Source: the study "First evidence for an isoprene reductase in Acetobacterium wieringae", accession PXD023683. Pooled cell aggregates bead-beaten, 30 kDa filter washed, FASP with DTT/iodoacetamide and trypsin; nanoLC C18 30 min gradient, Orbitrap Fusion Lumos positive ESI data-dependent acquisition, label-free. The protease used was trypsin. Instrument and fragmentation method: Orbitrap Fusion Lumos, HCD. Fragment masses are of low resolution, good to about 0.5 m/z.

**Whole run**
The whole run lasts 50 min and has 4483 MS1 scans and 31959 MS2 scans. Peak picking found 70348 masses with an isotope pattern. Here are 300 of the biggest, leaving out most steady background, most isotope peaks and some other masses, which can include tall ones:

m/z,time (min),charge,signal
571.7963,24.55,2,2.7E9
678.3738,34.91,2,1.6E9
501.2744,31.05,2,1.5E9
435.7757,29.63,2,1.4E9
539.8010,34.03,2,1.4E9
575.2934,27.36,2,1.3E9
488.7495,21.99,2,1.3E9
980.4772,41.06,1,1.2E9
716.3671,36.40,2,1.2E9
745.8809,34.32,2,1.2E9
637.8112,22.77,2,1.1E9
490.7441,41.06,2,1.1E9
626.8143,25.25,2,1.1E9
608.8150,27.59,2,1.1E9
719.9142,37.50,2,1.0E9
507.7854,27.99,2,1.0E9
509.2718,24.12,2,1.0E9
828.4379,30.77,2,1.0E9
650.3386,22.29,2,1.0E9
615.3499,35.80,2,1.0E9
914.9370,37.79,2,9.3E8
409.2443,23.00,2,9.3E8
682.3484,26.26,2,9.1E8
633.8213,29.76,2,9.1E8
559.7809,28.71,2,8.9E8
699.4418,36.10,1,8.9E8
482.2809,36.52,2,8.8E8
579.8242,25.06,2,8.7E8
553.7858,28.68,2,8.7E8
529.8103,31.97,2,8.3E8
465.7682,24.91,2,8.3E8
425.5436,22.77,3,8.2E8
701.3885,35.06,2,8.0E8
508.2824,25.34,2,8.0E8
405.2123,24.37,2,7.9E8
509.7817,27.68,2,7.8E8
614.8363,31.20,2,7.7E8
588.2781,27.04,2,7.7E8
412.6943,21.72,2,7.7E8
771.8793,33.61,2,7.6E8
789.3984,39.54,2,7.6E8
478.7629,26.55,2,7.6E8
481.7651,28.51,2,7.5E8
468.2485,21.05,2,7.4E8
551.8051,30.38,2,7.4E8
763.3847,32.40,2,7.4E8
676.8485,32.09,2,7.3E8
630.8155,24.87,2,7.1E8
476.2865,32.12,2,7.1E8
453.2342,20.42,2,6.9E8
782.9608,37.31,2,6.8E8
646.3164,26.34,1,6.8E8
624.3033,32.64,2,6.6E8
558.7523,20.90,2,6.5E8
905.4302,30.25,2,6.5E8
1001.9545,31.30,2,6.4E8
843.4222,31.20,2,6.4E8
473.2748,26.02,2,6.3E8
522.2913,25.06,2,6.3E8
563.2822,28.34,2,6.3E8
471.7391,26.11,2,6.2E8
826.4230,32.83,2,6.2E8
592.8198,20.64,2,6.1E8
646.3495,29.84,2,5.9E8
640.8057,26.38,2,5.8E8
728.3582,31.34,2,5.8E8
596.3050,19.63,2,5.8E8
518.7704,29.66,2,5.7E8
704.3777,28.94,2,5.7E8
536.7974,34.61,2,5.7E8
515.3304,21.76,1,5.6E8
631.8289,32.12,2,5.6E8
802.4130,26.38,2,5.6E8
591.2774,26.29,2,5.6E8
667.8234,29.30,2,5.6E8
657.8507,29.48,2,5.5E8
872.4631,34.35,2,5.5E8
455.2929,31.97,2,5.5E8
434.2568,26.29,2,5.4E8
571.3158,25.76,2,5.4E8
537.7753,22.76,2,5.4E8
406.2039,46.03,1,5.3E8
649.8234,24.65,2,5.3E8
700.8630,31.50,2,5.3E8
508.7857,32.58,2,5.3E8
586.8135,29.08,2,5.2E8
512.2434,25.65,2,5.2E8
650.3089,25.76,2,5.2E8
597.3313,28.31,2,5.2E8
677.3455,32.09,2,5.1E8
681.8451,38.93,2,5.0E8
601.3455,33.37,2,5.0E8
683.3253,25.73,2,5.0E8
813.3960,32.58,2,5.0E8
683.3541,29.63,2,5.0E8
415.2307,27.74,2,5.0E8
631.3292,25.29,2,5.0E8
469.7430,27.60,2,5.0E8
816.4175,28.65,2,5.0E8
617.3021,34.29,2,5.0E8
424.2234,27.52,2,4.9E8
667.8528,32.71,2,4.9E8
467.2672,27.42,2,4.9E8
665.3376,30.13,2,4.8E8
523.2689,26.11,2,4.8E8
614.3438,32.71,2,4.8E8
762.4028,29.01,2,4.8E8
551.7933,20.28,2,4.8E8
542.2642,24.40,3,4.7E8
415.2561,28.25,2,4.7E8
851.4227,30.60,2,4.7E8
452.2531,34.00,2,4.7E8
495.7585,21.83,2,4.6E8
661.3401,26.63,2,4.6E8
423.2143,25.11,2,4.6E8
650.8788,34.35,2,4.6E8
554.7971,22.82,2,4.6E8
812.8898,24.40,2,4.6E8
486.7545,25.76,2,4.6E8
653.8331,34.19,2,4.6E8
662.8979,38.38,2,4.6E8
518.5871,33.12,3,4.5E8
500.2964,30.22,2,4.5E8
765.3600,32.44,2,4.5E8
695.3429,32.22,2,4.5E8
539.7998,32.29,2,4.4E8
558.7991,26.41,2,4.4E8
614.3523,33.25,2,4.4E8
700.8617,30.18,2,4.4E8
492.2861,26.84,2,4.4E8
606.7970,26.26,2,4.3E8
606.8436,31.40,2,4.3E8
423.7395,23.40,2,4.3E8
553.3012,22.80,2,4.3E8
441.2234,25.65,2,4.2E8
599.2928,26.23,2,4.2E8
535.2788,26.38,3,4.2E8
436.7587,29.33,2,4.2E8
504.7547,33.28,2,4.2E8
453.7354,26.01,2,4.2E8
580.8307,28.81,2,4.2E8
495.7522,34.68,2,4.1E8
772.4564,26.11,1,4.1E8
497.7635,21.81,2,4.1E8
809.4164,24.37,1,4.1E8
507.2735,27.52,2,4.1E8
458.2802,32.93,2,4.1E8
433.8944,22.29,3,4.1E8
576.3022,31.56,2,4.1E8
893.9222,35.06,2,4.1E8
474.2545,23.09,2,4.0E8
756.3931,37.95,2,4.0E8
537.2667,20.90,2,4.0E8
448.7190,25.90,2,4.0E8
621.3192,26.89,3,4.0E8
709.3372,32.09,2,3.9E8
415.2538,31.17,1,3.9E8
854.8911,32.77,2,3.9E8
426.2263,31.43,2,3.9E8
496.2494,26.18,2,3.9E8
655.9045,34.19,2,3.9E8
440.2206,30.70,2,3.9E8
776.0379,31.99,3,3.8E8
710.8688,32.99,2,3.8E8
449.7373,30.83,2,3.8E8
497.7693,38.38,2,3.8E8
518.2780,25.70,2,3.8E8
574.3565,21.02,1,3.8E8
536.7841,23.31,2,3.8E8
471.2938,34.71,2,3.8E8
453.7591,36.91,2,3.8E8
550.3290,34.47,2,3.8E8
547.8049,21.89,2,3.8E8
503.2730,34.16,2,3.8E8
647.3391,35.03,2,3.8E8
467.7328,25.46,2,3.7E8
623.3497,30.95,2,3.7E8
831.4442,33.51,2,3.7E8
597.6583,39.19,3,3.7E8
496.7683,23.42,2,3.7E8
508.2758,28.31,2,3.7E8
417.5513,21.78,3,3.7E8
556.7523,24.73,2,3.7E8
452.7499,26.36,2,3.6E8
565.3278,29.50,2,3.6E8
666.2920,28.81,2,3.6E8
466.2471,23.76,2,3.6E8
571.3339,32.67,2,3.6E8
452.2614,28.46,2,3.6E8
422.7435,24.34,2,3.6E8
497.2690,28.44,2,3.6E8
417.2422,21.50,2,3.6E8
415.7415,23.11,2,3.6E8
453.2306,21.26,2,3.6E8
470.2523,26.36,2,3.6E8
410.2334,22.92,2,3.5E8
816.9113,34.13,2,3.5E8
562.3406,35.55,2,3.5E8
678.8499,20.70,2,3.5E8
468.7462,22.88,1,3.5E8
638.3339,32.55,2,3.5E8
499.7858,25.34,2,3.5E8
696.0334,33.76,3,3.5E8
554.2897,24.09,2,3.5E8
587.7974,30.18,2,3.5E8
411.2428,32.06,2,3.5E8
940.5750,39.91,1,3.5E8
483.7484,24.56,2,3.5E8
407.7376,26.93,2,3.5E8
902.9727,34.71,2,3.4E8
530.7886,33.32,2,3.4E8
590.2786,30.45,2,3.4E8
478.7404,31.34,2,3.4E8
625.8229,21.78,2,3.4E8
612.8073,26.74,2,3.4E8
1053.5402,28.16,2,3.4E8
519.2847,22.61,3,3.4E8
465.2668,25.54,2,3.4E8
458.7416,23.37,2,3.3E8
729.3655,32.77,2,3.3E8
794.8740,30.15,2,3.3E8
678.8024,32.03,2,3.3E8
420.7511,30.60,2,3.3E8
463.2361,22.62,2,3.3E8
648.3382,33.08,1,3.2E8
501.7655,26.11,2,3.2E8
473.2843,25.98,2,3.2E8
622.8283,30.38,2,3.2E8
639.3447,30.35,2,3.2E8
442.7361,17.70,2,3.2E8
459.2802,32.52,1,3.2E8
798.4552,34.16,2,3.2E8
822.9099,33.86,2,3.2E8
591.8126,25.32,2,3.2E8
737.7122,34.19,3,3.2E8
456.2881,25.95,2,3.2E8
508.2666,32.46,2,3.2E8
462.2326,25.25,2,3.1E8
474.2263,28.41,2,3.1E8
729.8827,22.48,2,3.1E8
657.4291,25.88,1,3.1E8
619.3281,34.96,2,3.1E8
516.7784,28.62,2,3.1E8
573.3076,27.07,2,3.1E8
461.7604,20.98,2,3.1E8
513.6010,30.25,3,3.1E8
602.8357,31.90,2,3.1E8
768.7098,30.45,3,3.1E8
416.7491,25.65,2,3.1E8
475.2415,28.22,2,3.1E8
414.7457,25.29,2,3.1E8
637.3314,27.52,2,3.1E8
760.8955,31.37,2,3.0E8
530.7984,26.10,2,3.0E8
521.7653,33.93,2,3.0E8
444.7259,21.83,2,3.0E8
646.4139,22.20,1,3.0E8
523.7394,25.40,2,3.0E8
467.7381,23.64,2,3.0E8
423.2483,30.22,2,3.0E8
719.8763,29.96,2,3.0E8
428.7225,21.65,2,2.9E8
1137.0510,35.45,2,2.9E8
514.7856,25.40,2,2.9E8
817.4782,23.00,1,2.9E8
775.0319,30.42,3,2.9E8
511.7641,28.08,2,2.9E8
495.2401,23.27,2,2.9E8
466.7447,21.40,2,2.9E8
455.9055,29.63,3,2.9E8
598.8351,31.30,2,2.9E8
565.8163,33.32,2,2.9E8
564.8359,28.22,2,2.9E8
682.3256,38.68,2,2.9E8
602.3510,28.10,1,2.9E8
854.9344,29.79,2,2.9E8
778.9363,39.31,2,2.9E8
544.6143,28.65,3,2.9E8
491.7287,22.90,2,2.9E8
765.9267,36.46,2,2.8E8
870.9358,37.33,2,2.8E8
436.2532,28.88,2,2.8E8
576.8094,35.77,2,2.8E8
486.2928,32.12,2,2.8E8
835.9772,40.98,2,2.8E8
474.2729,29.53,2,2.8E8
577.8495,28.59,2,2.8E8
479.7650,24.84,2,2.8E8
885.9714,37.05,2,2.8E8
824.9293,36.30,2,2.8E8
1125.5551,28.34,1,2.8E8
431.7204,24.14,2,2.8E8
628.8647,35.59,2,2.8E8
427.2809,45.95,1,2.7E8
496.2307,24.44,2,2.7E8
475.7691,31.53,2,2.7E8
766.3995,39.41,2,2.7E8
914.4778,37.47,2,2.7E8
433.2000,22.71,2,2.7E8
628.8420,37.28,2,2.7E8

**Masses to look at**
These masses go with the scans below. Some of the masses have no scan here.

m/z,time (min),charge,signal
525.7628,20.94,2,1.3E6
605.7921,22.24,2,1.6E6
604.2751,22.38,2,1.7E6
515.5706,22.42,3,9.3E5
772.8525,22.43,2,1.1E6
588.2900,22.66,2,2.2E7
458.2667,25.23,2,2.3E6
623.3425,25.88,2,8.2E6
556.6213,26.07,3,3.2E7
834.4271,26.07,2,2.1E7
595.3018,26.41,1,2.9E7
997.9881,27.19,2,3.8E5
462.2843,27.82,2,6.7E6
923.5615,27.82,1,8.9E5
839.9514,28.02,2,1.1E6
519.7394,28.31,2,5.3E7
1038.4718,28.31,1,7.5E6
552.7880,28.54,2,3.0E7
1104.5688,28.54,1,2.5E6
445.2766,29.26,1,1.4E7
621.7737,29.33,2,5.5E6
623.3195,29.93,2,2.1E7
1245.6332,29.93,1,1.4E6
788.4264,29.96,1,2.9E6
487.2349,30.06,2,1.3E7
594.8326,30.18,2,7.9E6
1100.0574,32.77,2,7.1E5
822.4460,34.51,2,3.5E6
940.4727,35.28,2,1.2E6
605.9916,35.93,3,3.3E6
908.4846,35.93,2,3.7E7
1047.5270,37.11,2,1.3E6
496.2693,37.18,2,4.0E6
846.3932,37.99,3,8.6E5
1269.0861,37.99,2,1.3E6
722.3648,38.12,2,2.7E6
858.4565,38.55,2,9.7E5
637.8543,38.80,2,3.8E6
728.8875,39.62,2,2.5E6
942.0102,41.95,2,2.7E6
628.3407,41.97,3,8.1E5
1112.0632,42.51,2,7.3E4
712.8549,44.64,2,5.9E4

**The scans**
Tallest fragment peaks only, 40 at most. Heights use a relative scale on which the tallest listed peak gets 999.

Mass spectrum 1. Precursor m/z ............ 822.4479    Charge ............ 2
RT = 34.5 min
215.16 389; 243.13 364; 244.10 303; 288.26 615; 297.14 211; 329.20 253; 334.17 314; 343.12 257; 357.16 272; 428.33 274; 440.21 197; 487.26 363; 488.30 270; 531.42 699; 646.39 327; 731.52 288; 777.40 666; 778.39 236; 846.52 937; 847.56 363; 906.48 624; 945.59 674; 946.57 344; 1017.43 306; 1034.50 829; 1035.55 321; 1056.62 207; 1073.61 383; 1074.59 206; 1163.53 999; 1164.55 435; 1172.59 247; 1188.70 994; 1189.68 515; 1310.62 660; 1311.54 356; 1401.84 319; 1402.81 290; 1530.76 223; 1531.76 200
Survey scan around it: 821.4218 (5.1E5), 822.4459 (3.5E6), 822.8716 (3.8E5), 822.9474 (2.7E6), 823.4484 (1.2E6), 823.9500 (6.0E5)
Fragment assignments: 1188.70 [y11+], 846.52 [y8+], 531.42 [y5+], 945.59 [y9+], 1189.68 [y11+ isotope], 215.16 [a2+], 1073.61 [y10+], 243.13 [b2+], 847.56 [y8+ isotope], 946.57 [y9+ isotope], 1401.84 [y14+], 1402.81 [y14+ isotope], 731.52 [y7+], 428.33 [a5+], 357.16 [b4+], 329.20 [a4+], 1530.76 [y15+], 1056.62 [y10-NH3+], 1074.59 [y10+ isotope], 1531.76 [y15+ isotope]
Best candidate: LEGGVDQVDTVTAIVK - 99%

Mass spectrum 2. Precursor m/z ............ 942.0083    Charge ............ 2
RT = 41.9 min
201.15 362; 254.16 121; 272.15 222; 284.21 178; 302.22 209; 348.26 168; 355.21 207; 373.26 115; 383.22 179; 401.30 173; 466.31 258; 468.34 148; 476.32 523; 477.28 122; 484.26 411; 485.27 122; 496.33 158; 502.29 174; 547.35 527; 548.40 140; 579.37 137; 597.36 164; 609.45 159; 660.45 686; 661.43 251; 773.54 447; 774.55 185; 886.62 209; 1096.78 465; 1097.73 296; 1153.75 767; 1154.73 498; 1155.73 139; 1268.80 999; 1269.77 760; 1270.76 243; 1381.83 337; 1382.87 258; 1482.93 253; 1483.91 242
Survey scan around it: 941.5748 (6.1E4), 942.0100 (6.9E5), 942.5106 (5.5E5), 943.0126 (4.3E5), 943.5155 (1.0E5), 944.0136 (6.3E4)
Fragment assignments: 1268.80 [y14+], 1153.75 [y13+], 1269.77 [y14+ isotope], 660.45 [y8+], 547.35 [y7+], 476.32 [y6+], 1154.73 [y13+ isotope], 1096.78 [y12+], 773.54 [y9+], 484.26 [b5-H2O+], 201.15 [b2+], 1381.83 [y15+], 1097.73 [y12+ isotope], 1382.87 [y15+ isotope], 1482.93 [y16+], 661.43 [y8+ isotope], 1483.91 [y16+ isotope], 272.15 [b3+], 886.62 [y10+], 774.55 [y9+ isotope], 383.22 [b4-H2O+], 502.29 [b5+], 401.30 [b4+ or y5-H2O+], 348.26 [y4+], 597.36 [b6-H2O+], 548.40 [y7+ isotope], 477.28 [y6+ isotope], 485.27 [b5-H2O+ isotope], 254.16 [b3-H2O+], 373.26 [a4+]
Best candidate: EAAETIDGPLLILAGAGSGK - 99%

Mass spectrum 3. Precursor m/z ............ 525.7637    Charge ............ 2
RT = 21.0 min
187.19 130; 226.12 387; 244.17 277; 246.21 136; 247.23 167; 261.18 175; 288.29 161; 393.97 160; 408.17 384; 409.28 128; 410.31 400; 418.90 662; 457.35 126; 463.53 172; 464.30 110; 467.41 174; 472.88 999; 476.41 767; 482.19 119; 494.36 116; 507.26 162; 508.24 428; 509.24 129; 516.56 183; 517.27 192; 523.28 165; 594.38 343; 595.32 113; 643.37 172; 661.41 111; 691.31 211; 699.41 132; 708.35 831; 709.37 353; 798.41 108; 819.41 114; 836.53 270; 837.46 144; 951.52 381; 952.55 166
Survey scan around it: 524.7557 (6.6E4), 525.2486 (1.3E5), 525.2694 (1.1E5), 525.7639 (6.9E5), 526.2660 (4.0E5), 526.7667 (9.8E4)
Fragment assignments: 708.35 [y6+], 476.41 [y8++], 418.90 [y7++], 408.17 [y3+], 951.52 [y8+], 709.37 [y6+ isotope], 594.38 [y5+], 244.17 [y2-NH3+], 836.53 [y7+], 691.31 [y6-NH3+], 261.18 [y2+], 467.41 [y8-H2O++], 643.37 [b6+], 952.55 [y8+ isotope], 523.28 [y4+], 837.46 [y7+ isotope], 187.19 [a2+], 409.28 [y3+ isotope], 457.35 [b4+], 819.41 [y7-NH3+], 595.32 [y5+ isotope]
Best candidate: VDKNADFNK - 99%

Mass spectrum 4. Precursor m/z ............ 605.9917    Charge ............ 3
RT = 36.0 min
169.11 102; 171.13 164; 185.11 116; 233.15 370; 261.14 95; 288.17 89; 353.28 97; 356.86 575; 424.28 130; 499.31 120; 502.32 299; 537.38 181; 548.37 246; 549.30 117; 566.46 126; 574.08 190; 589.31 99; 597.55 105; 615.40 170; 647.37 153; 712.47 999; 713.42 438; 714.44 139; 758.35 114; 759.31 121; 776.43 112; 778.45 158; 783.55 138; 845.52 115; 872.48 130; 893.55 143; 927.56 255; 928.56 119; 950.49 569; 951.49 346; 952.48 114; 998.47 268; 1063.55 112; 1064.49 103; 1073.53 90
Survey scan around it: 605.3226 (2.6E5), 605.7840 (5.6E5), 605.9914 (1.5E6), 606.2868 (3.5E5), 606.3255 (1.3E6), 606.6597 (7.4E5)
Fragment assignments: 712.47 [y8+], 356.86 [y8++], 713.42 [y8+ isotope], 502.32 [y6+], 927.56 [y11+], 615.40 [y7+], 171.13 [b2+], 783.55 [y9+], 872.48 [b9-NH3+], 759.31 [b8-NH3+], 928.56 [y11+ isotope], 758.35 [b8-H2O+], 776.43 [b8+]
Best candidate: GIFSNEAGLGSAPIAAAAAK - 90%

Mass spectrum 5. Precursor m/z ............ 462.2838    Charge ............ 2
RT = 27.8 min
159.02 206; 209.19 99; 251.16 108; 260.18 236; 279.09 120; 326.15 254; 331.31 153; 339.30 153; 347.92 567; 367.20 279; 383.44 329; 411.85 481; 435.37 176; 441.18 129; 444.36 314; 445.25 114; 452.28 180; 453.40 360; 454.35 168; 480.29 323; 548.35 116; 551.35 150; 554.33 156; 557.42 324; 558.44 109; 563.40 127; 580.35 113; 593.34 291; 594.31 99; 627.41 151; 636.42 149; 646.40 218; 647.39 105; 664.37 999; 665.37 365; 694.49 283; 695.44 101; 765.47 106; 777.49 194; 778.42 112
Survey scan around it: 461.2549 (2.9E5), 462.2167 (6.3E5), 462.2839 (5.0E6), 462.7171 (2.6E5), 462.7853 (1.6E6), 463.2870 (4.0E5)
Fragment assignments: 664.37 [b7+], 347.92 [y6++], 411.85 [y8++], 665.37 [b7+ isotope], 453.40 [precursor-H2O++], 383.44 [y7++], 557.42 [y5+], 480.29 [b5+], 444.36 [y4+], 593.34 [b6+], 694.49 [y6+], 367.20 [b4+], 260.18 [y2+], 646.40 [b7-H2O+], 159.02 [b2+], 777.49 [b8+], 452.28 [a5+], 331.31 [y3+], 636.42 [a7+], 445.25 [y4+ isotope], 778.42 [b8+ isotope], 558.44 [y5+ isotope], 765.47 [y7+], 647.39 [b7-H2O+ isotope], 695.44 [y6+ isotope], 594.31 [b6+ isotope]
Best candidate: TGAHILAIK - 90%

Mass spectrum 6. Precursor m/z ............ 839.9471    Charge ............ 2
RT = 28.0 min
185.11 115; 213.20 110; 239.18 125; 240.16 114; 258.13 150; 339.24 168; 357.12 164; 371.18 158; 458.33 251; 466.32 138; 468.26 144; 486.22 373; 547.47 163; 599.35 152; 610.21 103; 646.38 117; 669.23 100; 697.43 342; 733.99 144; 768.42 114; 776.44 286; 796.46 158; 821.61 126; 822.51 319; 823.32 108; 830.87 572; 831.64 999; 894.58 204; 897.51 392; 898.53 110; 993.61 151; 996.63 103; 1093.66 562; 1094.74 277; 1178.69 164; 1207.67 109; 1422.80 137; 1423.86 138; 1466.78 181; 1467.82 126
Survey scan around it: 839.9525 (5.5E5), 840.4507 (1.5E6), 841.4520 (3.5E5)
Fragment assignments: 830.87 [precursor-H2O++], 1093.66 [y10+], 897.51 [y8+], 697.43 [y6+], 1094.74 [y10+ isotope], 1466.78 [y14+], 339.24 [b4-H2O+], 357.12 [b4+], 547.47 [y10++], 796.46 [y7+], 733.99 [y14++], 1467.82 [y14+ isotope], 185.11 [a2+], 898.53 [y8+ isotope], 213.20 [b2+], 1207.67 [y11+], 996.63 [y9+]
Best candidate: VISGDNPVTVSQVAHR - 99%

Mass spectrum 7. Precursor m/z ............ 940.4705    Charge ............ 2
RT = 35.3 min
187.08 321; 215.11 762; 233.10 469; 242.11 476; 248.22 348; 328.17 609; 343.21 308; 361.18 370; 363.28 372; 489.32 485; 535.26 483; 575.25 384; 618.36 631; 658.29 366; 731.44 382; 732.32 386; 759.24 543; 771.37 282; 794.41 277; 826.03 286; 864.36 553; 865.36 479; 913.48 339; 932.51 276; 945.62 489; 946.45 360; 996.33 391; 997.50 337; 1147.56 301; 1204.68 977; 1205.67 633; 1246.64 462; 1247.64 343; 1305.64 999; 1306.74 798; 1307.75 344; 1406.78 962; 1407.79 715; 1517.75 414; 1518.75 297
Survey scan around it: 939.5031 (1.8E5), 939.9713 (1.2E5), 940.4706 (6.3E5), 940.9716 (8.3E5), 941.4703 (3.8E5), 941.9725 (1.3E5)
Fragment assignments: 1305.64 [y12+], 1204.68 [y11+], 1406.78 [y13+], 1306.74 [y12+ isotope], 215.11 [b2-H2O+], 1407.79 [y13+ isotope], 1205.67 [y11+ isotope], 618.36 [y5+], 328.17 [b3-H2O+], 945.62 [y8+], 489.32 [y4+], 233.10 [b2+], 575.25 [b5+], 731.44 [y6+], 361.18 [y3+], 658.29 [b6-H2O+], 946.45 [y8+ isotope], 248.22 [y2+], 1147.56 [y10+]
Best candidate: MTIQTTGSDDVIEQITK - 99%

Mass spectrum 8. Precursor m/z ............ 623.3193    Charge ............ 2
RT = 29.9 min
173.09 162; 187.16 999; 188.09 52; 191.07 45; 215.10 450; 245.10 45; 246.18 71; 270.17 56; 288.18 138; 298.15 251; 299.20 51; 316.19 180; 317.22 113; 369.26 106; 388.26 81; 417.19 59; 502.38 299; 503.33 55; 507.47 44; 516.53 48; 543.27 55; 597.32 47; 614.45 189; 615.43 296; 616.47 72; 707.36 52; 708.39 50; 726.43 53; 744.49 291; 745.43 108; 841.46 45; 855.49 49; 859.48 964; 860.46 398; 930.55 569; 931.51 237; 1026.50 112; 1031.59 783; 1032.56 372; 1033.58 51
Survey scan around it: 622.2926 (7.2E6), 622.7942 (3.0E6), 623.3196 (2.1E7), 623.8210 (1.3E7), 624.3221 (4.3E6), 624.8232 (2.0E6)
Fragment assignments: 187.16 [a2+], 859.48 [y8+], 1031.59 [y10+], 930.55 [y9+], 215.10 [b2+], 860.46 [y8+ isotope], 1032.56 [y10+ isotope], 502.38 [y5+], 615.43 [y6+], 744.49 [y7+], 298.15 [b3-H2O+], 931.51 [y9+ isotope], 614.45 [precursor-H2O++], 316.19 [b3+], 288.18 [a3+], 317.22 [y3+], 745.43 [y7+ isotope], 369.26 [b4-H2O+], 388.26 [y4+], 616.47 [y6+ isotope], 246.18 [y2+], 503.33 [y5+ isotope], 516.53 [y10++], 597.32 [y6-H2O+], 507.47 [y10-H2O++]
Best candidate: DVTADEINAAVK - 99%

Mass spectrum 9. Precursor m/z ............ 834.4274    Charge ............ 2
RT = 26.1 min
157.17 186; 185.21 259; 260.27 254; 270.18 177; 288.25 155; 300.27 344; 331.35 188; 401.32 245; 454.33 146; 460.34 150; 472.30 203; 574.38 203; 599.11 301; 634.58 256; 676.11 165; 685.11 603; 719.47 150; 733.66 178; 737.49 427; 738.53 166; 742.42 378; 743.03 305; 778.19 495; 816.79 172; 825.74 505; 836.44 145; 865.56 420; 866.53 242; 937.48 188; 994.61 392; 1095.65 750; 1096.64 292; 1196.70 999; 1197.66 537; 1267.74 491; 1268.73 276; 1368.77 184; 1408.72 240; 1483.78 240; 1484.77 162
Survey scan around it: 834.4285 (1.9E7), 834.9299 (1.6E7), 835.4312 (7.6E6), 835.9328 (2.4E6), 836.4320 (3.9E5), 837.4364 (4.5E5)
Fragment assignments: 1196.70 [y10+], 1095.65 [y9+], 685.11 [y12++], 1197.66 [y10+ isotope], 825.74 [precursor-H2O++], 778.19 [y14++], 1267.74 [y11+], 737.49 [y6+], 865.56 [y7+], 994.61 [y8+], 742.42 [y13++], 300.27 [b3+], 599.11 [y10++], 1096.64 [y9+ isotope], 1268.73 [y11+ isotope], 185.21 [b2+], 634.58 [y11++], 260.27 [y2+], 401.32 [b4+], 866.53 [y7+ isotope], 1408.72 [b13+], 1483.78 [y13+], 472.30 [b5+], 574.38 [y5+], 331.35 [y3+], 157.17 [a2+], 1368.77 [y12+], 733.66 [y13-H2O++], 738.53 [y6+ isotope], 676.11 [y12-H2O++], 1484.77 [y13+ isotope], 719.47 [y6-H2O+], 460.34 [y4+], 454.33 [b5-H2O+]
Best candidate: LADTATTEKYNEAIK - 99%

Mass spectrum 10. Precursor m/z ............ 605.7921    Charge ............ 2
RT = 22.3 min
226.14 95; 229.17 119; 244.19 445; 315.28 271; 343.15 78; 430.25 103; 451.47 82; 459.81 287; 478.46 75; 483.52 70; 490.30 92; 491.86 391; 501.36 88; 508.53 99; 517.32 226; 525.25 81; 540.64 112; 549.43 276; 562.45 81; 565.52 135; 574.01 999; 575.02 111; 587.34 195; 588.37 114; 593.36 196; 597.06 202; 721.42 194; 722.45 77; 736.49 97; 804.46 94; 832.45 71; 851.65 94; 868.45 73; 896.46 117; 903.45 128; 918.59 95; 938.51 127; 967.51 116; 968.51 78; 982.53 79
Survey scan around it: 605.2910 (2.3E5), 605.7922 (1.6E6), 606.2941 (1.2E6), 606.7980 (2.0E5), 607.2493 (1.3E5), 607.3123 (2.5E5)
Fragment assignments: 244.19 [y2+], 491.86 [y8++], 549.43 [y9++], 315.28 [y3+], 597.06 [precursor-H2O++], 593.36 [y5+], 721.42 [y6+], 229.17 [b2+], 896.46 [b7+], 967.51 [b8+], 430.25 [y4+], 226.14 [y2-H2O+], 490.30 [b4+], 982.53 [y8+], 968.51 [b8+ isotope], 343.15 [b3+], 722.45 [y6+ isotope]
Best candidate: LDNM(ox)KYDAPK - 99%

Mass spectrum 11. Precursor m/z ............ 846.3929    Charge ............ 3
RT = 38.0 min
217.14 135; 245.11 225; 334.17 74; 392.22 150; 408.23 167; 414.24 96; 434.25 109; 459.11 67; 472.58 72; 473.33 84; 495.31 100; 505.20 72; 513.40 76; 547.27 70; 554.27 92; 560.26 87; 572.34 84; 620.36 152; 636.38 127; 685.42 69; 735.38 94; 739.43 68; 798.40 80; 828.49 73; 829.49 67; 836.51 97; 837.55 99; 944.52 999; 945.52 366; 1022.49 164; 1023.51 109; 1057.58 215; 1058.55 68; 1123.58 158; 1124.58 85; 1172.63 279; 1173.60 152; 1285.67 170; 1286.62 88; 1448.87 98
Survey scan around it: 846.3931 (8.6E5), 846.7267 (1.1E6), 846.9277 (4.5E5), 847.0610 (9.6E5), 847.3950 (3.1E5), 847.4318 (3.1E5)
Fragment assignments: 1172.63 [b10+], 1022.49 [y9+], 1123.58 [y10+], 1173.60 [b10+ isotope], 620.36 [y5+], 1023.51 [y9+ isotope], 836.51 [y7+], 735.38 [y6+], 554.27 [b5-H2O+], 1124.58 [y10+ isotope], 572.34 [b5+], 685.42 [b6+], 459.11 [b4+]
Best candidate: NNETLLDENEELTGETDAFLNR - 90%

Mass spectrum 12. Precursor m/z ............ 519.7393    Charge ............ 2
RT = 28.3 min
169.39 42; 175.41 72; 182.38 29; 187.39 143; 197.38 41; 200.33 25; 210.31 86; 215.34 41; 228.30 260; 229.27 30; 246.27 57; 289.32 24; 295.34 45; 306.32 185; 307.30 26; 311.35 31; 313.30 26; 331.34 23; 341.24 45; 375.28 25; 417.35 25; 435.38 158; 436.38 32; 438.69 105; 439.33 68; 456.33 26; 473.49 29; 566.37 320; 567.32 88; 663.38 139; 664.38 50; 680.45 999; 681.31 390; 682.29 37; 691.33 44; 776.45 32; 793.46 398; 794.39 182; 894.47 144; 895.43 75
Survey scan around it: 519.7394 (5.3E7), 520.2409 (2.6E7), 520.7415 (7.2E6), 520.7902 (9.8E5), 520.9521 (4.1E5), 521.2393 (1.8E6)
Fragment assignments: 680.45 [y5+], 793.46 [y6+], 681.31 [y5+ isotope], 566.37 [y4+], 228.30 [b3-H2O+], 306.32 [y2+], 794.39 [y6+ isotope], 435.38 [y3+], 894.47 [y7+], 663.38 [y5-NH3+], 567.32 [y4+ isotope], 895.43 [y7+ isotope], 175.41 [y1+], 246.27 [b3+], 664.38 [y5-NH3+ isotope], 436.38 [y3+ isotope], 776.45 [y6-NH3+], 473.49 [b5+], 456.33 [b5-NH3+], 417.35 [y3-H2O+], 289.32 [y2-NH3+], 331.34 [a4+]
Best candidate: GSTLNMEMR - 99%

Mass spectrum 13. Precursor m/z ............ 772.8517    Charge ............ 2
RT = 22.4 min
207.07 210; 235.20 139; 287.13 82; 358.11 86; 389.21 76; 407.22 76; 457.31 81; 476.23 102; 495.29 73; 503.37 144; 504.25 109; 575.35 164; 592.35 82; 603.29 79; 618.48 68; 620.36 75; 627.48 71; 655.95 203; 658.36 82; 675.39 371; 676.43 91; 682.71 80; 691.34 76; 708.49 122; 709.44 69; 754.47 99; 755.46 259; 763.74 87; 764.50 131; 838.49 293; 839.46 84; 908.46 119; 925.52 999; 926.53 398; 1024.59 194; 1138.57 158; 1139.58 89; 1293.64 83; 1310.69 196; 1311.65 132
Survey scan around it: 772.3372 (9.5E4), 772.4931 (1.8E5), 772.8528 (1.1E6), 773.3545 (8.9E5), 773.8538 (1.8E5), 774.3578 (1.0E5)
Fragment assignments: 925.52 [y8+], 926.53 [y8+ isotope], 675.39 [y6+], 838.49 [y7+], 207.07 [a2+], 655.95 [y12++], 1310.69 [y12+], 1024.59 [y9+], 1138.57 [y10+], 503.37 [y4+], 235.20 [b2+], 1311.65 [y12+ isotope], 908.46 [y8-NH3+], 676.43 [y6+ isotope], 1139.58 [y10+ isotope], 763.74 [precursor-H2O++], 839.46 [y7+ isotope], 1293.64 [y12-NH3+], 592.35 [a6+], 658.36 [y6-NH3+], 603.29 [b6-NH3+], 407.22 [b4+], 691.34 [y13++], 389.21 [b4-H2O+], 620.36 [b6+], 627.48 [y11++], 618.48 [y5+]
Best candidate: YAGDNVSYGDNNKK - 99%

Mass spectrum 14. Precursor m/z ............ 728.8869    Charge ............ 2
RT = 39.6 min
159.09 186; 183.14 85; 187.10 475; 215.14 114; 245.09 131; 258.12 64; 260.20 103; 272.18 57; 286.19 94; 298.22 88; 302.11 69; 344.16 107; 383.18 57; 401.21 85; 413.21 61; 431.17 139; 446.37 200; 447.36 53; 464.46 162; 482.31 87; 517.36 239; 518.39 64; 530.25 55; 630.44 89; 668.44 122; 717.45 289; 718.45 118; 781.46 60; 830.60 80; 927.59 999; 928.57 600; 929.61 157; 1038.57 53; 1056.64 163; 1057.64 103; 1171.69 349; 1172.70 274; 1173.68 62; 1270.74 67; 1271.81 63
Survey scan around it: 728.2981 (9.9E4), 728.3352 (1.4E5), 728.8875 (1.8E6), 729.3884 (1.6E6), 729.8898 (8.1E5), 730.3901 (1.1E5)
Fragment assignments: 927.59 [y8+], 928.57 [y8+ isotope], 187.10 [b2+], 1171.69 [y10+], 717.45 [y6+], 1172.70 [y10+ isotope], 517.36 [y4+], 446.37 [y3+], 1056.64 [y9+], 464.46 [y8++], 718.45 [y6+ isotope], 260.20 [y2+], 1057.64 [y9+ isotope], 286.19 [b3+], 630.44 [y5+], 401.21 [b4+], 830.60 [y7+], 1270.74 [y11+], 518.39 [y4+ isotope], 258.12 [a3+], 1271.81 [y11+ isotope], 383.18 [b4-H2O+], 530.25 [b5+], 447.36 [y3+ isotope], 1038.57 [y9-H2O+]
Best candidate: GEVDEPISIAWLK - 99%

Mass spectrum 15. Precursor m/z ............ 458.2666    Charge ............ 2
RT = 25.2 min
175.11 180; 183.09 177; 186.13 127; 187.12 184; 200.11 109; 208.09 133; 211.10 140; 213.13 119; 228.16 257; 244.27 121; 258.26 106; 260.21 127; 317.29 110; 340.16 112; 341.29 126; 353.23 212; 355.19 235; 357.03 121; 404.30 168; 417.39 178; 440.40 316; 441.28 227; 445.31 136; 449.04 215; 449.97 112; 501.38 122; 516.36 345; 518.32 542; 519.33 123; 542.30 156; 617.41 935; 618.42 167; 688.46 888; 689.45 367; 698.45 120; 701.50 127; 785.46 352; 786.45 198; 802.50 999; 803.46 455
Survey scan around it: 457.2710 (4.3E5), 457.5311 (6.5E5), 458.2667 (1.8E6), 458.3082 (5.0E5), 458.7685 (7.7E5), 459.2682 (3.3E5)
Fragment assignments: 802.50 [y8+], 617.41 [y6+], 688.46 [y7+], 518.32 [y5+], 803.46 [y8+ isotope], 689.45 [y7+ isotope], 785.46 [y8-NH3+], 228.16 [b2+], 786.45 [y8-NH3+ isotope], 404.30 [y4+], 618.42 [y6+ isotope], 211.10 [b2-NH3+], 260.21 [y2+], 519.33 [y5+ isotope], 317.29 [y3+], 200.11 [a2+]
Best candidate: INAVNSGLK - 99%

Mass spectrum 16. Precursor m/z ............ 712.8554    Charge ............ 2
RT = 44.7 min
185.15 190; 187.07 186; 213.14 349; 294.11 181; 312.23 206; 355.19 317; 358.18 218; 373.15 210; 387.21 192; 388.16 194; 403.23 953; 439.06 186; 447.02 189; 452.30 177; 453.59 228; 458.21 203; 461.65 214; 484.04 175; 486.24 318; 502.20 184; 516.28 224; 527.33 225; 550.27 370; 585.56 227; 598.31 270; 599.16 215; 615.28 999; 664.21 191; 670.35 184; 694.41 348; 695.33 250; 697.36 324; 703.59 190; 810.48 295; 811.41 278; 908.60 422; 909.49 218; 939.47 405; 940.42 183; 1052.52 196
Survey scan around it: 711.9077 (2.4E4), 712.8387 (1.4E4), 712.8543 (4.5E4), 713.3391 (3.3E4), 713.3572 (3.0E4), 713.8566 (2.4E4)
Fragment assignments: 615.28 [b5+], 939.47 [y7+], 550.27 [y4+], 697.36 [y5+], 486.24 [b4+], 355.19 [b3-H2O+], 810.48 [y6+], 373.15 [b3+], 458.21 [a4+], 1052.52 [y8+], 387.21 [y3+], 940.42 [y7+ isotope]
Best candidate: (carb)-LTDIELFYPDR - 90%

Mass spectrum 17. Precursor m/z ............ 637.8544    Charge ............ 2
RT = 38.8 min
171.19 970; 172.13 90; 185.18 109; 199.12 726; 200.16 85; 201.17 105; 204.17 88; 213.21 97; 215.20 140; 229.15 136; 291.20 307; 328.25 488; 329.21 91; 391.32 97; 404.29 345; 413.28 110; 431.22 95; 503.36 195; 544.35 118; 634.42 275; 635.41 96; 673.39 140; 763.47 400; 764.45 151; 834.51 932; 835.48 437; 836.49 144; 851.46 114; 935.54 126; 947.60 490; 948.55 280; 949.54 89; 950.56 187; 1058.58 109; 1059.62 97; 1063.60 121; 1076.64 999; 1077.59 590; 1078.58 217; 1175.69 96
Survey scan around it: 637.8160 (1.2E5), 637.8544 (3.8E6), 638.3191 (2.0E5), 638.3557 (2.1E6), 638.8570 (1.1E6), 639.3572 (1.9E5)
Fragment assignments: 1076.64 [y10+], 171.19 [a2+], 834.51 [y8+], 199.12 [b2+], 1077.59 [y10+ isotope], 947.60 [y9+], 328.25 [b3+], 835.48 [y8+ isotope], 763.47 [y7+], 404.29 [y4+], 291.20 [y3+], 948.55 [y9+ isotope], 634.42 [y6+], 503.36 [y5+], 764.45 [y7+ isotope], 413.28 [a4+], 1058.58 [y10-H2O+], 635.41 [y6+ isotope], 1175.69 [y11+], 204.17 [y2+]
Best candidate: VVEIAEMVLSGK - 99%

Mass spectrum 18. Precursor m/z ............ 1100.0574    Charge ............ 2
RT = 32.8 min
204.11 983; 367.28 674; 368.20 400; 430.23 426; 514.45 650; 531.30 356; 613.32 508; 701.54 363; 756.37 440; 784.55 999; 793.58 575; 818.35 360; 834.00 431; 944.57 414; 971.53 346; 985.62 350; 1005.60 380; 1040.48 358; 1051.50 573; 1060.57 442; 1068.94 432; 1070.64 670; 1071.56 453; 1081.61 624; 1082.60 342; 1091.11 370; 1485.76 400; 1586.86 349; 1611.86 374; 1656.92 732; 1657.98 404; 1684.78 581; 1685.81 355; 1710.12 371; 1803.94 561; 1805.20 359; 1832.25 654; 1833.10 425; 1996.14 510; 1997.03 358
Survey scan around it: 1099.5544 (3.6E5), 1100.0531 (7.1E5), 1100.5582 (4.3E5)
Fragment assignments: 204.11 [y2+], 367.28 [y3+], 1070.64 [b9+], 514.45 [y4+], 1684.78 [b15+], 793.58 [b14++], 613.32 [y5+], 1071.56 [b9+ isotope], 944.57 [y8+], 1685.81 [b15+ isotope], 971.53 [b8+]
Best candidate: LEESLQDRVPSTETVFYGK as its M+1 isotope - 75% or something else - 25%

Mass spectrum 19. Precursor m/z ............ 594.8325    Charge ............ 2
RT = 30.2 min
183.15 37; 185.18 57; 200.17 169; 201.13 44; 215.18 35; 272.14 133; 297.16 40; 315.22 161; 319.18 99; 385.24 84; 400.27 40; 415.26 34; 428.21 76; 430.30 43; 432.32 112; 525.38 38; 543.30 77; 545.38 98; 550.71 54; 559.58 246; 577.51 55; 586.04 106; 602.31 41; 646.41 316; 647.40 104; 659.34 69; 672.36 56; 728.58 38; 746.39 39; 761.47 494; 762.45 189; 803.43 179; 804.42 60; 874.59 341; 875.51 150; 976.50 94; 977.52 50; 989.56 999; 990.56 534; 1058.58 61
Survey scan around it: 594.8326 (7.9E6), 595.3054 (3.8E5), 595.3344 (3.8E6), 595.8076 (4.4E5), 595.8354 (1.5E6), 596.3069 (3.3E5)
Fragment assignments: 989.56 [y9+], 990.56 [y9+ isotope], 761.47 [y7+], 874.59 [y8+], 646.41 [y6+], 559.58 [y10++], 762.45 [y7+ isotope], 200.17 [b2+], 315.22 [b3+], 875.51 [y8+ isotope], 272.14 [b5++], 432.32 [y4+], 586.04 [precursor-H2O++], 647.40 [y6+ isotope], 319.18 [y3+], 545.38 [y5+], 543.30 [b5+], 428.21 [b4+], 297.16 [b3-H2O+], 400.27 [a4+], 525.38 [b5-H2O+], 183.15 [b2-NH3+], 215.18 [y2-NH3+], 415.26 [y4-NH3+]
Best candidate: AKDIDTILSGR - 99%

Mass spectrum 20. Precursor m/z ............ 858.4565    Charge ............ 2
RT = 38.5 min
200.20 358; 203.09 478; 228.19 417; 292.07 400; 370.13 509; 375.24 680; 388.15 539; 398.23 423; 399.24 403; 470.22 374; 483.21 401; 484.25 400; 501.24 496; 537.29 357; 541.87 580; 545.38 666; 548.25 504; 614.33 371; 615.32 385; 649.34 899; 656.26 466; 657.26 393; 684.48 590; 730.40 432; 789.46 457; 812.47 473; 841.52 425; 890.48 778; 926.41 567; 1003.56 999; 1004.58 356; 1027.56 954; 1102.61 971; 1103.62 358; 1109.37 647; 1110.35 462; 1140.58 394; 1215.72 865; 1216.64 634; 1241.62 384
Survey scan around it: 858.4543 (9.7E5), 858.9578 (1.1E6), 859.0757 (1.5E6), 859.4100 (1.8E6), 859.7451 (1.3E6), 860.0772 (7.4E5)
Fragment assignments: 1003.56 [y9+], 1102.61 [y10+], 1215.72 [y11+], 890.48 [y8+], 375.24 [y3+], 545.38 [y5+], 1216.64 [y11+ isotope], 388.15 [b4+], 370.13 [b4-H2O+], 501.24 [b5+], 789.46 [y7+], 483.21 [b5-H2O+], 614.33 [b6+], 1103.62 [y10+ isotope], 1004.58 [y9+ isotope]
Best candidate: NADSILVLTEDGIVEK - 99%

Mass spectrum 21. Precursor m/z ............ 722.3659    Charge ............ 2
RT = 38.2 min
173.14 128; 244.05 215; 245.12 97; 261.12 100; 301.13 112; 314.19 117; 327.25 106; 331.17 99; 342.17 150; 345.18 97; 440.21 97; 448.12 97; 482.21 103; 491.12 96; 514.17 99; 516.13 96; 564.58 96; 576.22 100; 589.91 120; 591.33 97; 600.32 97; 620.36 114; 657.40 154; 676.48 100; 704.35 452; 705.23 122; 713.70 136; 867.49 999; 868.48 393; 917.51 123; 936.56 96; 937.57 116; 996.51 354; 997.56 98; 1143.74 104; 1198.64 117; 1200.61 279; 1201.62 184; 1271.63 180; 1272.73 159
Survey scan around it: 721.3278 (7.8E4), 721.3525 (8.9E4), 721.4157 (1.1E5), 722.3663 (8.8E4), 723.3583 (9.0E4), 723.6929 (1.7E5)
Fragment assignments: 867.49 [y7+], 868.48 [y7+ isotope], 996.51 [y8+], 1200.61 [y10+], 244.05 [b3+], 1201.62 [y10+ isotope], 1271.63 [y11+], 1272.73 [y11+ isotope], 657.40 [y5+], 713.70 [precursor-H2O++], 173.14 [b2+], 301.13 [b4+], 1143.74 [y9+], 997.56 [y8+ isotope], 448.12 [b5+]
Best candidate: TAAGFEPIYAFTR - 99%

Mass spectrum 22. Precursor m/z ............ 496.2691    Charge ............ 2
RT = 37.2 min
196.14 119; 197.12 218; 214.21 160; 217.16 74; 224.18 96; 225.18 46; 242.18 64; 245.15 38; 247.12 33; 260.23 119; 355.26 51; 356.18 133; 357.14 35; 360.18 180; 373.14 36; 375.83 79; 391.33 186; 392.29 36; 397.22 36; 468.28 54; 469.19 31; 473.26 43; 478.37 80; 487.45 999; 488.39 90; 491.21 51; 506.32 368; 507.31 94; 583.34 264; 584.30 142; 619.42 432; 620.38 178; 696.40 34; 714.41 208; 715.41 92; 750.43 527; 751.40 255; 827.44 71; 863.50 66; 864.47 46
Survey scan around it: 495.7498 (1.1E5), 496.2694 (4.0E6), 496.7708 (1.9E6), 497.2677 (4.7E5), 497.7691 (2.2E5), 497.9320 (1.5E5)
Fragment assignments: 487.45 [precursor-H2O++], 750.43 [y6+], 619.42 [y5+], 506.32 [y4+], 583.34 [b5-H2O+], 751.40 [y6+ isotope], 714.41 [b6-H2O+], 391.33 [y3+], 620.38 [y5+ isotope], 214.21 [a2+], 356.18 [b3-NH3+], 260.23 [y2+], 224.18 [b2-H2O+], 507.31 [y4+ isotope], 715.41 [b6-H2O+ isotope], 375.83 [y6++], 827.44 [b7-H2O+], 863.50 [y7+], 468.28 [b4-H2O+], 355.26 [b3-H2O+], 864.47 [y7+ isotope], 373.14 [b3+], 392.29 [y3+ isotope], 357.14 [b3-NH3+ isotope]
Best candidate: QLMLDMLK - 99%

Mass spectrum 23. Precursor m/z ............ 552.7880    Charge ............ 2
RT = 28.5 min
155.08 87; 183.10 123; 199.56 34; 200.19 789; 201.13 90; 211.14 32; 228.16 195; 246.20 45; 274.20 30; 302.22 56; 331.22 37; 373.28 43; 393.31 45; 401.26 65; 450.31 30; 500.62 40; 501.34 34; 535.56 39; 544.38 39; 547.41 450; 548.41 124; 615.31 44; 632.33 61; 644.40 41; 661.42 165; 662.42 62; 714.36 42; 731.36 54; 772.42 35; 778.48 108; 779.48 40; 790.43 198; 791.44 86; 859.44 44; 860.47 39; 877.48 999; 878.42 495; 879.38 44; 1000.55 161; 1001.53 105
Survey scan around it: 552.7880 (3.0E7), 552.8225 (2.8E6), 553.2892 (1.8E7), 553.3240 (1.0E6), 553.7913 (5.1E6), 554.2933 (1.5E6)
Fragment assignments: 877.48 [y8+], 200.19 [a2+], 878.42 [y8+ isotope], 547.41 [y5+], 790.43 [y7+], 228.16 [b2+], 661.42 [y6+], 548.41 [y5+ isotope], 791.44 [y7+ isotope], 662.42 [y6+ isotope], 393.31 [y3+], 246.20 [y2+], 644.40 [y6-NH3+], 331.22 [y6++], 772.42 [y7-H2O+], 211.14 [b2-NH3+], 450.31 [y4+], 274.20 [y5++]
Best candidate: NLSENPGFVK - 99%

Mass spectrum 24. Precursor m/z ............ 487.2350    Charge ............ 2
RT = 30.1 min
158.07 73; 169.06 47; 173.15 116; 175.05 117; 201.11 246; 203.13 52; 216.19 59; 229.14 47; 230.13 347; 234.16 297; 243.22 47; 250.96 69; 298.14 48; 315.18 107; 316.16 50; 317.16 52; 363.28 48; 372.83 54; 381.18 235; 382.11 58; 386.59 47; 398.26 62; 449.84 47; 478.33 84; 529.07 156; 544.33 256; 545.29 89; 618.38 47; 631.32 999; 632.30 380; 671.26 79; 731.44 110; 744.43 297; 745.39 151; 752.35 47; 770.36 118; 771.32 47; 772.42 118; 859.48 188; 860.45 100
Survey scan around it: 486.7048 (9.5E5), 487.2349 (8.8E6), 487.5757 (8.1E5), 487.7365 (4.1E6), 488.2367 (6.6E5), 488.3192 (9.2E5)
Fragment assignments: 631.32 [y5+], 632.30 [y5+ isotope], 230.13 [b3+], 744.43 [y6+], 234.16 [y2+], 544.33 [y4+], 381.18 [y3+], 859.48 [y7+], 745.39 [y6+ isotope], 315.18 [a4+], 860.45 [y7+ isotope], 545.29 [y4+ isotope], 478.33 [precursor-H2O++], 216.19 [y2-H2O+], 382.11 [y3+ isotope], 372.83 [y6++], 363.28 [y3-H2O+], 449.84 [y8-H2O++]
Best candidate: GGDLSYFSK - 99%

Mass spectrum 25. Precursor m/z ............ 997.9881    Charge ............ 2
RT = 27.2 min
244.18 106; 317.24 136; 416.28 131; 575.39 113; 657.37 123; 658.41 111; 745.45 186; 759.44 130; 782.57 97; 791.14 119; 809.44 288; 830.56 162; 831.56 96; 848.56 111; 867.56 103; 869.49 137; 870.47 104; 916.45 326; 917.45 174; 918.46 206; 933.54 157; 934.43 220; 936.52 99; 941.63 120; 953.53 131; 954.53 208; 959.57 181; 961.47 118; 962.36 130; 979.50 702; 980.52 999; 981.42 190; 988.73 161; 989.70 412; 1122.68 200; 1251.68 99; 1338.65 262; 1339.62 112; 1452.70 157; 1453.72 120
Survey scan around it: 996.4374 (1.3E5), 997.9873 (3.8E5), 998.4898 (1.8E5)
Fragment assignments: 1338.65 [y12+], 1122.68 [y10+], 959.57 [y9+], 830.56 [y8+], 1452.70 [y13+], 317.24 [y3+], 416.28 [y4+], 759.44 [y7+], 657.37 [b6+], 941.63 [y17++], 1453.72 [y13+ isotope], 791.14 [y14++], 1339.62 [y12+ isotope], 658.41 [y6+], 848.56 [y15++], 1251.68 [y11+], 831.56 [y8+ isotope]
Best candidate: LGEDKNSEYEATNQVGLK - 99%

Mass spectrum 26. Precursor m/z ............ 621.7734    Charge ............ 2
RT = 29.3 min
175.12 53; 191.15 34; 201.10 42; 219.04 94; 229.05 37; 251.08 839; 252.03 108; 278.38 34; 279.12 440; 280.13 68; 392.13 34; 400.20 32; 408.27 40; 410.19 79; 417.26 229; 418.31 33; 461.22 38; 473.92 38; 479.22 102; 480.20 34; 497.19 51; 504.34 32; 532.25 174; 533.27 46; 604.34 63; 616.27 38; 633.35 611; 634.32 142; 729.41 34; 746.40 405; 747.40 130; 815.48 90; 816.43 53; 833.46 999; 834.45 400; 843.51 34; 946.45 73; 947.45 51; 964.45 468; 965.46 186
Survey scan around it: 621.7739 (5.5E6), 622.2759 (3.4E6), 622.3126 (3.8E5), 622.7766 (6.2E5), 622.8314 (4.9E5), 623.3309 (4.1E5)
Fragment assignments: 833.46 [y7+], 251.08 [a2+], 633.35 [y5+], 964.45 [y8+], 279.12 [b2+], 746.40 [y6+], 834.45 [y7+ isotope], 417.26 [y3+], 965.46 [y8+ isotope], 532.25 [y4+], 634.32 [y5+ isotope], 747.40 [y6+ isotope], 479.22 [b4-H2O+], 815.48 [y7-H2O+], 410.19 [b3+], 946.45 [y8-H2O+], 175.12 [y1+], 497.19 [b4+], 533.27 [y4+ isotope], 408.27 [y7-H2O++], 616.27 [y5-NH3+], 392.13 [b3-H2O+], 729.41 [y6-NH3+], 418.31 [y3+ isotope], 400.20 [y3-NH3+]
Best candidate: DYMSLTDNQR - 99%

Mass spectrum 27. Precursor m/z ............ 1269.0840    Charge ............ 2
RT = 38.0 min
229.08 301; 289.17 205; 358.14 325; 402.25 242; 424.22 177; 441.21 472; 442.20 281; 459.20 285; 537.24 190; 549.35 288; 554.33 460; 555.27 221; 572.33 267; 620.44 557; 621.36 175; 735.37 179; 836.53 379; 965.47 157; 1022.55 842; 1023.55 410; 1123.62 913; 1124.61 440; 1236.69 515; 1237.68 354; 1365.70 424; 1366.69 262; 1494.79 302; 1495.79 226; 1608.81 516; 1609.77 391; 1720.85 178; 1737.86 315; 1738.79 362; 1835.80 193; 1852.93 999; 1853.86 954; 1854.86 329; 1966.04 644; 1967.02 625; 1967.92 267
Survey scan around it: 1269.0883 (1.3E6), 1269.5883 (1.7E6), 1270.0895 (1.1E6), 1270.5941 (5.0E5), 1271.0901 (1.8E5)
The same neutral mass as scan 11, in a different charge state and at about the same time. Recurring here: scan 11's b4+, b5+, y5+, y6+, y7+, y9+ and y10+.
Fragment assignments: 1852.93 [y16+], 1853.86 [y16+ isotope], 1123.62 [y10+], 1022.55 [y9+], 1966.04 [y17+], 1967.02 [y17+ isotope], 620.44 [y5+], 1608.81 [y14+], 1236.69 [y11+], 441.21 [b4-H2O+], 554.33 [b5-H2O+], 1124.61 [y10+ isotope], 1365.70 [y12+], 1023.55 [y9+ isotope], 1609.77 [y14+ isotope], 836.53 [y7+], 1738.79 [y15+ isotope], 1237.68 [y11+ isotope], 358.14 [b3+], 1737.86 [y15+], 1494.79 [y13+], 229.08 [b2+], 549.35 [y4+], 459.20 [b4+], 572.33 [b5+], 1366.69 [y12+ isotope], 402.25 [y3+], 1495.79 [y13+ isotope], 289.17 [y2+], 1835.80 [y16-NH3+], 735.37 [y6+], 1720.85 [y15-NH3+], 621.36 [y5+ isotope], 965.47 [y8+]
Best candidate: NNETLLDENEELTGETDAFLNR - 99%

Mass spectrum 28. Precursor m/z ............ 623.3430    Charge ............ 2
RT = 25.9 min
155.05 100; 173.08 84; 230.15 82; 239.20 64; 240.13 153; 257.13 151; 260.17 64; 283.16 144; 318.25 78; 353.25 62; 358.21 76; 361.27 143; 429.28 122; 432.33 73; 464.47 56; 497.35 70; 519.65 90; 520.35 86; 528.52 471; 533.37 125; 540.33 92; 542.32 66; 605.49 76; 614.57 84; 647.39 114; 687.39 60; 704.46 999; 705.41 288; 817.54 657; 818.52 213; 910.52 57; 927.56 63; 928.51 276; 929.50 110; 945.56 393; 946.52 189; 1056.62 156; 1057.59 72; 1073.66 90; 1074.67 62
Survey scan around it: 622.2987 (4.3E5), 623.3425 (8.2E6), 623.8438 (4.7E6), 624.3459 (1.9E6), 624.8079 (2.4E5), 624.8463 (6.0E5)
Fragment assignments: 704.46 [y7+], 817.54 [y8+], 528.52 [y10-H2O++], 945.56 [y9+], 705.41 [y7+ isotope], 928.51 [y9-NH3+], 818.52 [y8+ isotope], 946.52 [y9+ isotope], 1056.62 [y10-NH3+], 283.16 [b3-H2O+], 361.27 [y3+], 533.37 [y5+], 429.28 [b4+], 647.39 [y6+], 929.50 [y9-NH3+ isotope], 155.05 [b2-H2O+], 1073.66 [y10+], 614.57 [precursor-H2O++], 173.08 [b2+], 432.33 [y4+], 1057.59 [y10-NH3+ isotope], 542.32 [b5+], 260.17 [y2+], 927.56 [y9-H2O+], 1074.67 [y10+ isotope], 687.39 [y7-NH3+], 464.47 [y9-H2O++]
Best candidate: ATQQLGNTATLK - 99%

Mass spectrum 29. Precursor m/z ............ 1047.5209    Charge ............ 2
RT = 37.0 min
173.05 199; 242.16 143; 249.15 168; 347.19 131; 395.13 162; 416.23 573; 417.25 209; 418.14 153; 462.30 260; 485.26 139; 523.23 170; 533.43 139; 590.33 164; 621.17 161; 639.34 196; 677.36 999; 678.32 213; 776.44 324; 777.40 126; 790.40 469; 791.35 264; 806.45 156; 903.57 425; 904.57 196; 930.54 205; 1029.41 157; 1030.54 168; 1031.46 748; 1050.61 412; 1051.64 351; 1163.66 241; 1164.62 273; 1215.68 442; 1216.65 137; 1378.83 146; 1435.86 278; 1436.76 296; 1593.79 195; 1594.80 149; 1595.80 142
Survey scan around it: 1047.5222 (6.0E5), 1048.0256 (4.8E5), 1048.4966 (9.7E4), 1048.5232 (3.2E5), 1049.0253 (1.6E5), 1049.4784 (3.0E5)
Fragment assignments: 677.36 [y6+], 790.40 [y7+], 903.57 [y8+], 1050.61 [y9+], 1436.76 [y13+ isotope], 1435.86 [y13+], 791.35 [y7+ isotope], 462.30 [y4+], 1163.66 [y10+], 678.32 [y6+ isotope], 173.05 [a2+], 904.57 [y8+ isotope], 1593.79 [y15+], 590.33 [y5+], 1594.80 [y15+ isotope], 1378.83 [y12+], 347.19 [y3+]
Best candidate: SIGN(deam)GAGTGSQLFLLSQDEAK - 90%

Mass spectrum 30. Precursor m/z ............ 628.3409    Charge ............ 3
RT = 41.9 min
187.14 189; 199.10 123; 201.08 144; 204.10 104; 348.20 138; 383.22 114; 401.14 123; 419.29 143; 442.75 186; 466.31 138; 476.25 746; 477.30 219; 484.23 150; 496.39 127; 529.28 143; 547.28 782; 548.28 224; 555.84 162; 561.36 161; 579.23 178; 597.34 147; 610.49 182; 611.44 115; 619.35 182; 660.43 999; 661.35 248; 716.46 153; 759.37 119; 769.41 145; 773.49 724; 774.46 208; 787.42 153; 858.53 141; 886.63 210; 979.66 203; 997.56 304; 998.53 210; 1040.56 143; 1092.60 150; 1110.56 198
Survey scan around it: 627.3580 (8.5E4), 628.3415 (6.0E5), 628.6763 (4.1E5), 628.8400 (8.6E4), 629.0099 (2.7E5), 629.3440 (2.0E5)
The same neutral mass as scan 2, at another charge and at about the same time. Recurring here: that scan's b2+, y4+, y6+, y7+, y8+, y9+ and y10+.
Fragment assignments: 660.43 [y8+], 547.28 [y7+], 476.25 [y6+], 773.49 [y9+], 997.56 [b10+], 661.35 [y8+ isotope], 548.28 [y7+ isotope], 477.30 [y6+ isotope], 998.53 [b10+ isotope], 886.63 [y10+], 774.46 [y9+ isotope], 1110.56 [b11+], 187.14 [y2-NH3+], 442.75 [b9++], 555.84 [b11++], 787.42 [b8+], 1092.60 [b11-H2O+], 484.23 [b5-H2O+], 597.34 [b6-H2O+], 769.41 [b8-H2O+], 201.08 [b2+], 419.29 [y5+], 529.28 [y7-H2O+], 348.20 [y4+], 401.14 [b4+], 759.37 [a8+ or b16-H2O++], 383.22 [b4-H2O+], 204.10 [y2+]
Best candidate: EAAETIDGPLLILAGAGSGK - 99%

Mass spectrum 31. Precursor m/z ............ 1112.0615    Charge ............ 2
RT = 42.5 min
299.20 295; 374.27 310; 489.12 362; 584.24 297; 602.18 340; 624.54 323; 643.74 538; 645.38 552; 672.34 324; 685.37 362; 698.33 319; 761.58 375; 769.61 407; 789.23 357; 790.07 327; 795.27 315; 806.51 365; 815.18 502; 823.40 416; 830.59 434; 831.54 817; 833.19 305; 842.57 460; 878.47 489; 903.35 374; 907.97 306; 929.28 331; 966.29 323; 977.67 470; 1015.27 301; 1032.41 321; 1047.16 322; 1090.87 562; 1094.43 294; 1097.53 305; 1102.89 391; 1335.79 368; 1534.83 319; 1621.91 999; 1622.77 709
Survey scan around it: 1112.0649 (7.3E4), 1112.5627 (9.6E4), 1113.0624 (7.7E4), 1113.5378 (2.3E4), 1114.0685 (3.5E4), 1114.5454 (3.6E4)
Fragment assignments: 1621.91 [y15+], 1622.77 [y15+ isotope], 1090.87 [y10+], 645.38 [y6+], 977.67 [y9+], 830.59 [y8+], 1102.89 [precursor-H2O++], 489.12 [b5+], 602.18 [b6+], 672.34 [b7-NH3+], 1534.83 [y14+], 374.27 [y3+], 584.24 [b6-H2O+]
Best candidate: DSTQGISSLEDLFGQTVAVQK - 90%

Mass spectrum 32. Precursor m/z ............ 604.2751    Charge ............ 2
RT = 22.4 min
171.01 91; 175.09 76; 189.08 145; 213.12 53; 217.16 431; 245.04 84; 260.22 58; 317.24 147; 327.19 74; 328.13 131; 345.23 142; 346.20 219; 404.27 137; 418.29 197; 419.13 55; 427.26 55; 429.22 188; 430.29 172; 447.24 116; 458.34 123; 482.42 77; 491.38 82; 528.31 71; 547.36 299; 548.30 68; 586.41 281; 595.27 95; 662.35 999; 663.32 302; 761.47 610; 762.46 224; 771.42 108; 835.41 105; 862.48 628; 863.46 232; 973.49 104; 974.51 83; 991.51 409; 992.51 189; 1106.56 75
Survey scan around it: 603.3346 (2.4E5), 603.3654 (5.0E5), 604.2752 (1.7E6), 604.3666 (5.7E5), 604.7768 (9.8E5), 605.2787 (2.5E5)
Fragment assignments: 662.35 [y6+], 862.48 [y8+], 761.47 [y7+], 217.16 [b2+], 991.51 [y9+], 663.32 [y6+ isotope], 547.36 [y5+], 863.46 [y8+ isotope], 762.46 [y7+ isotope], 346.20 [b3+], 418.29 [y4+], 992.51 [y9+ isotope], 429.22 [b4-H2O+], 317.24 [y3+], 189.08 [a2+], 328.13 [b3-H2O+], 447.24 [b4+], 973.49 [y9-H2O+], 595.27 [precursor-H2O++], 175.09 [y1+], 1106.56 [y10+], 528.31 [b5-H2O+], 548.30 [y5+ isotope], 419.13 [y4+ isotope]
Best candidate: TDETVDETAAR - 99%

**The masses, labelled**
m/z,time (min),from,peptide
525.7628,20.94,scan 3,VDKNADFNK
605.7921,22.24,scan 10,LDNM(ox)KYDAPK
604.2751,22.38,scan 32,TDETVDETAAR
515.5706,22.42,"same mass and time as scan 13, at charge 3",YAGDNVSYGDNNKK
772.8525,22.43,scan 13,YAGDNVSYGDNNKK
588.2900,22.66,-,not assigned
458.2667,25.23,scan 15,INAVNSGLK
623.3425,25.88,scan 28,ATQQLGNTATLK
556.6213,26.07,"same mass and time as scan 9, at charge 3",LADTATTEKYNEAIK
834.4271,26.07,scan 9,LADTATTEKYNEAIK
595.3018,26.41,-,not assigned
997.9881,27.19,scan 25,LGEDKNSEYEATNQVGLK
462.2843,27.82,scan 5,TGAHILAIK
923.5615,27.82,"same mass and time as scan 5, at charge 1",TGAHILAIK
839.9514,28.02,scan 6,VISGDNPVTVSQVAHR
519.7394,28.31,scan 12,GSTLNMEMR
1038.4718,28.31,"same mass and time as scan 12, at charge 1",GSTLNMEMR
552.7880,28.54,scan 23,NLSENPGFVK
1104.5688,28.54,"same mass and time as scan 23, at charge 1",NLSENPGFVK
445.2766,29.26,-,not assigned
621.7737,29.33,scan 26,DYMSLTDNQR
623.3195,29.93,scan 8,DVTADEINAAVK
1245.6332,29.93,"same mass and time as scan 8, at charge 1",DVTADEINAAVK
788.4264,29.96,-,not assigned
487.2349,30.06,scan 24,GGDLSYFSK
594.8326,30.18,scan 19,AKDIDTILSGR
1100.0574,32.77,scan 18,LEESLQDRVPSTETVFYGK as its M+1 isotope (uncertain)
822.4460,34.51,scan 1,LEGGVDQVDTVTAIVK
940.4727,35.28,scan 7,MTIQTTGSDDVIEQITK
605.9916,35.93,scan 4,GIFSNEAGLGSAPIAAAAAK
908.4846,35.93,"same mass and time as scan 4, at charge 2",GIFSNEAGLGSAPIAAAAAK
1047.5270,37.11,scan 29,SIGN(deam)GAGTGSQLFLLSQDEAK
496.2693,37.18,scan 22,QLMLDMLK
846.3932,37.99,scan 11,NNETLLDENEELTGETDAFLNR
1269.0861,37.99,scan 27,NNETLLDENEELTGETDAFLNR
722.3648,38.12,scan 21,TAAGFEPIYAFTR
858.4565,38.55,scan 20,NADSILVLTEDGIVEK
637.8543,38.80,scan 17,VVEIAEMVLSGK
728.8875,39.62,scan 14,GEVDEPISIAWLK
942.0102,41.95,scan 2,EAAETIDGPLLILAGAGSGK
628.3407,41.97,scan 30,EAAETIDGPLLILAGAGSGK
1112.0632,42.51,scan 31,DSTQGISSLEDLFGQTVAVQK
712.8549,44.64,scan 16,(carb)-LTDIELFYPDR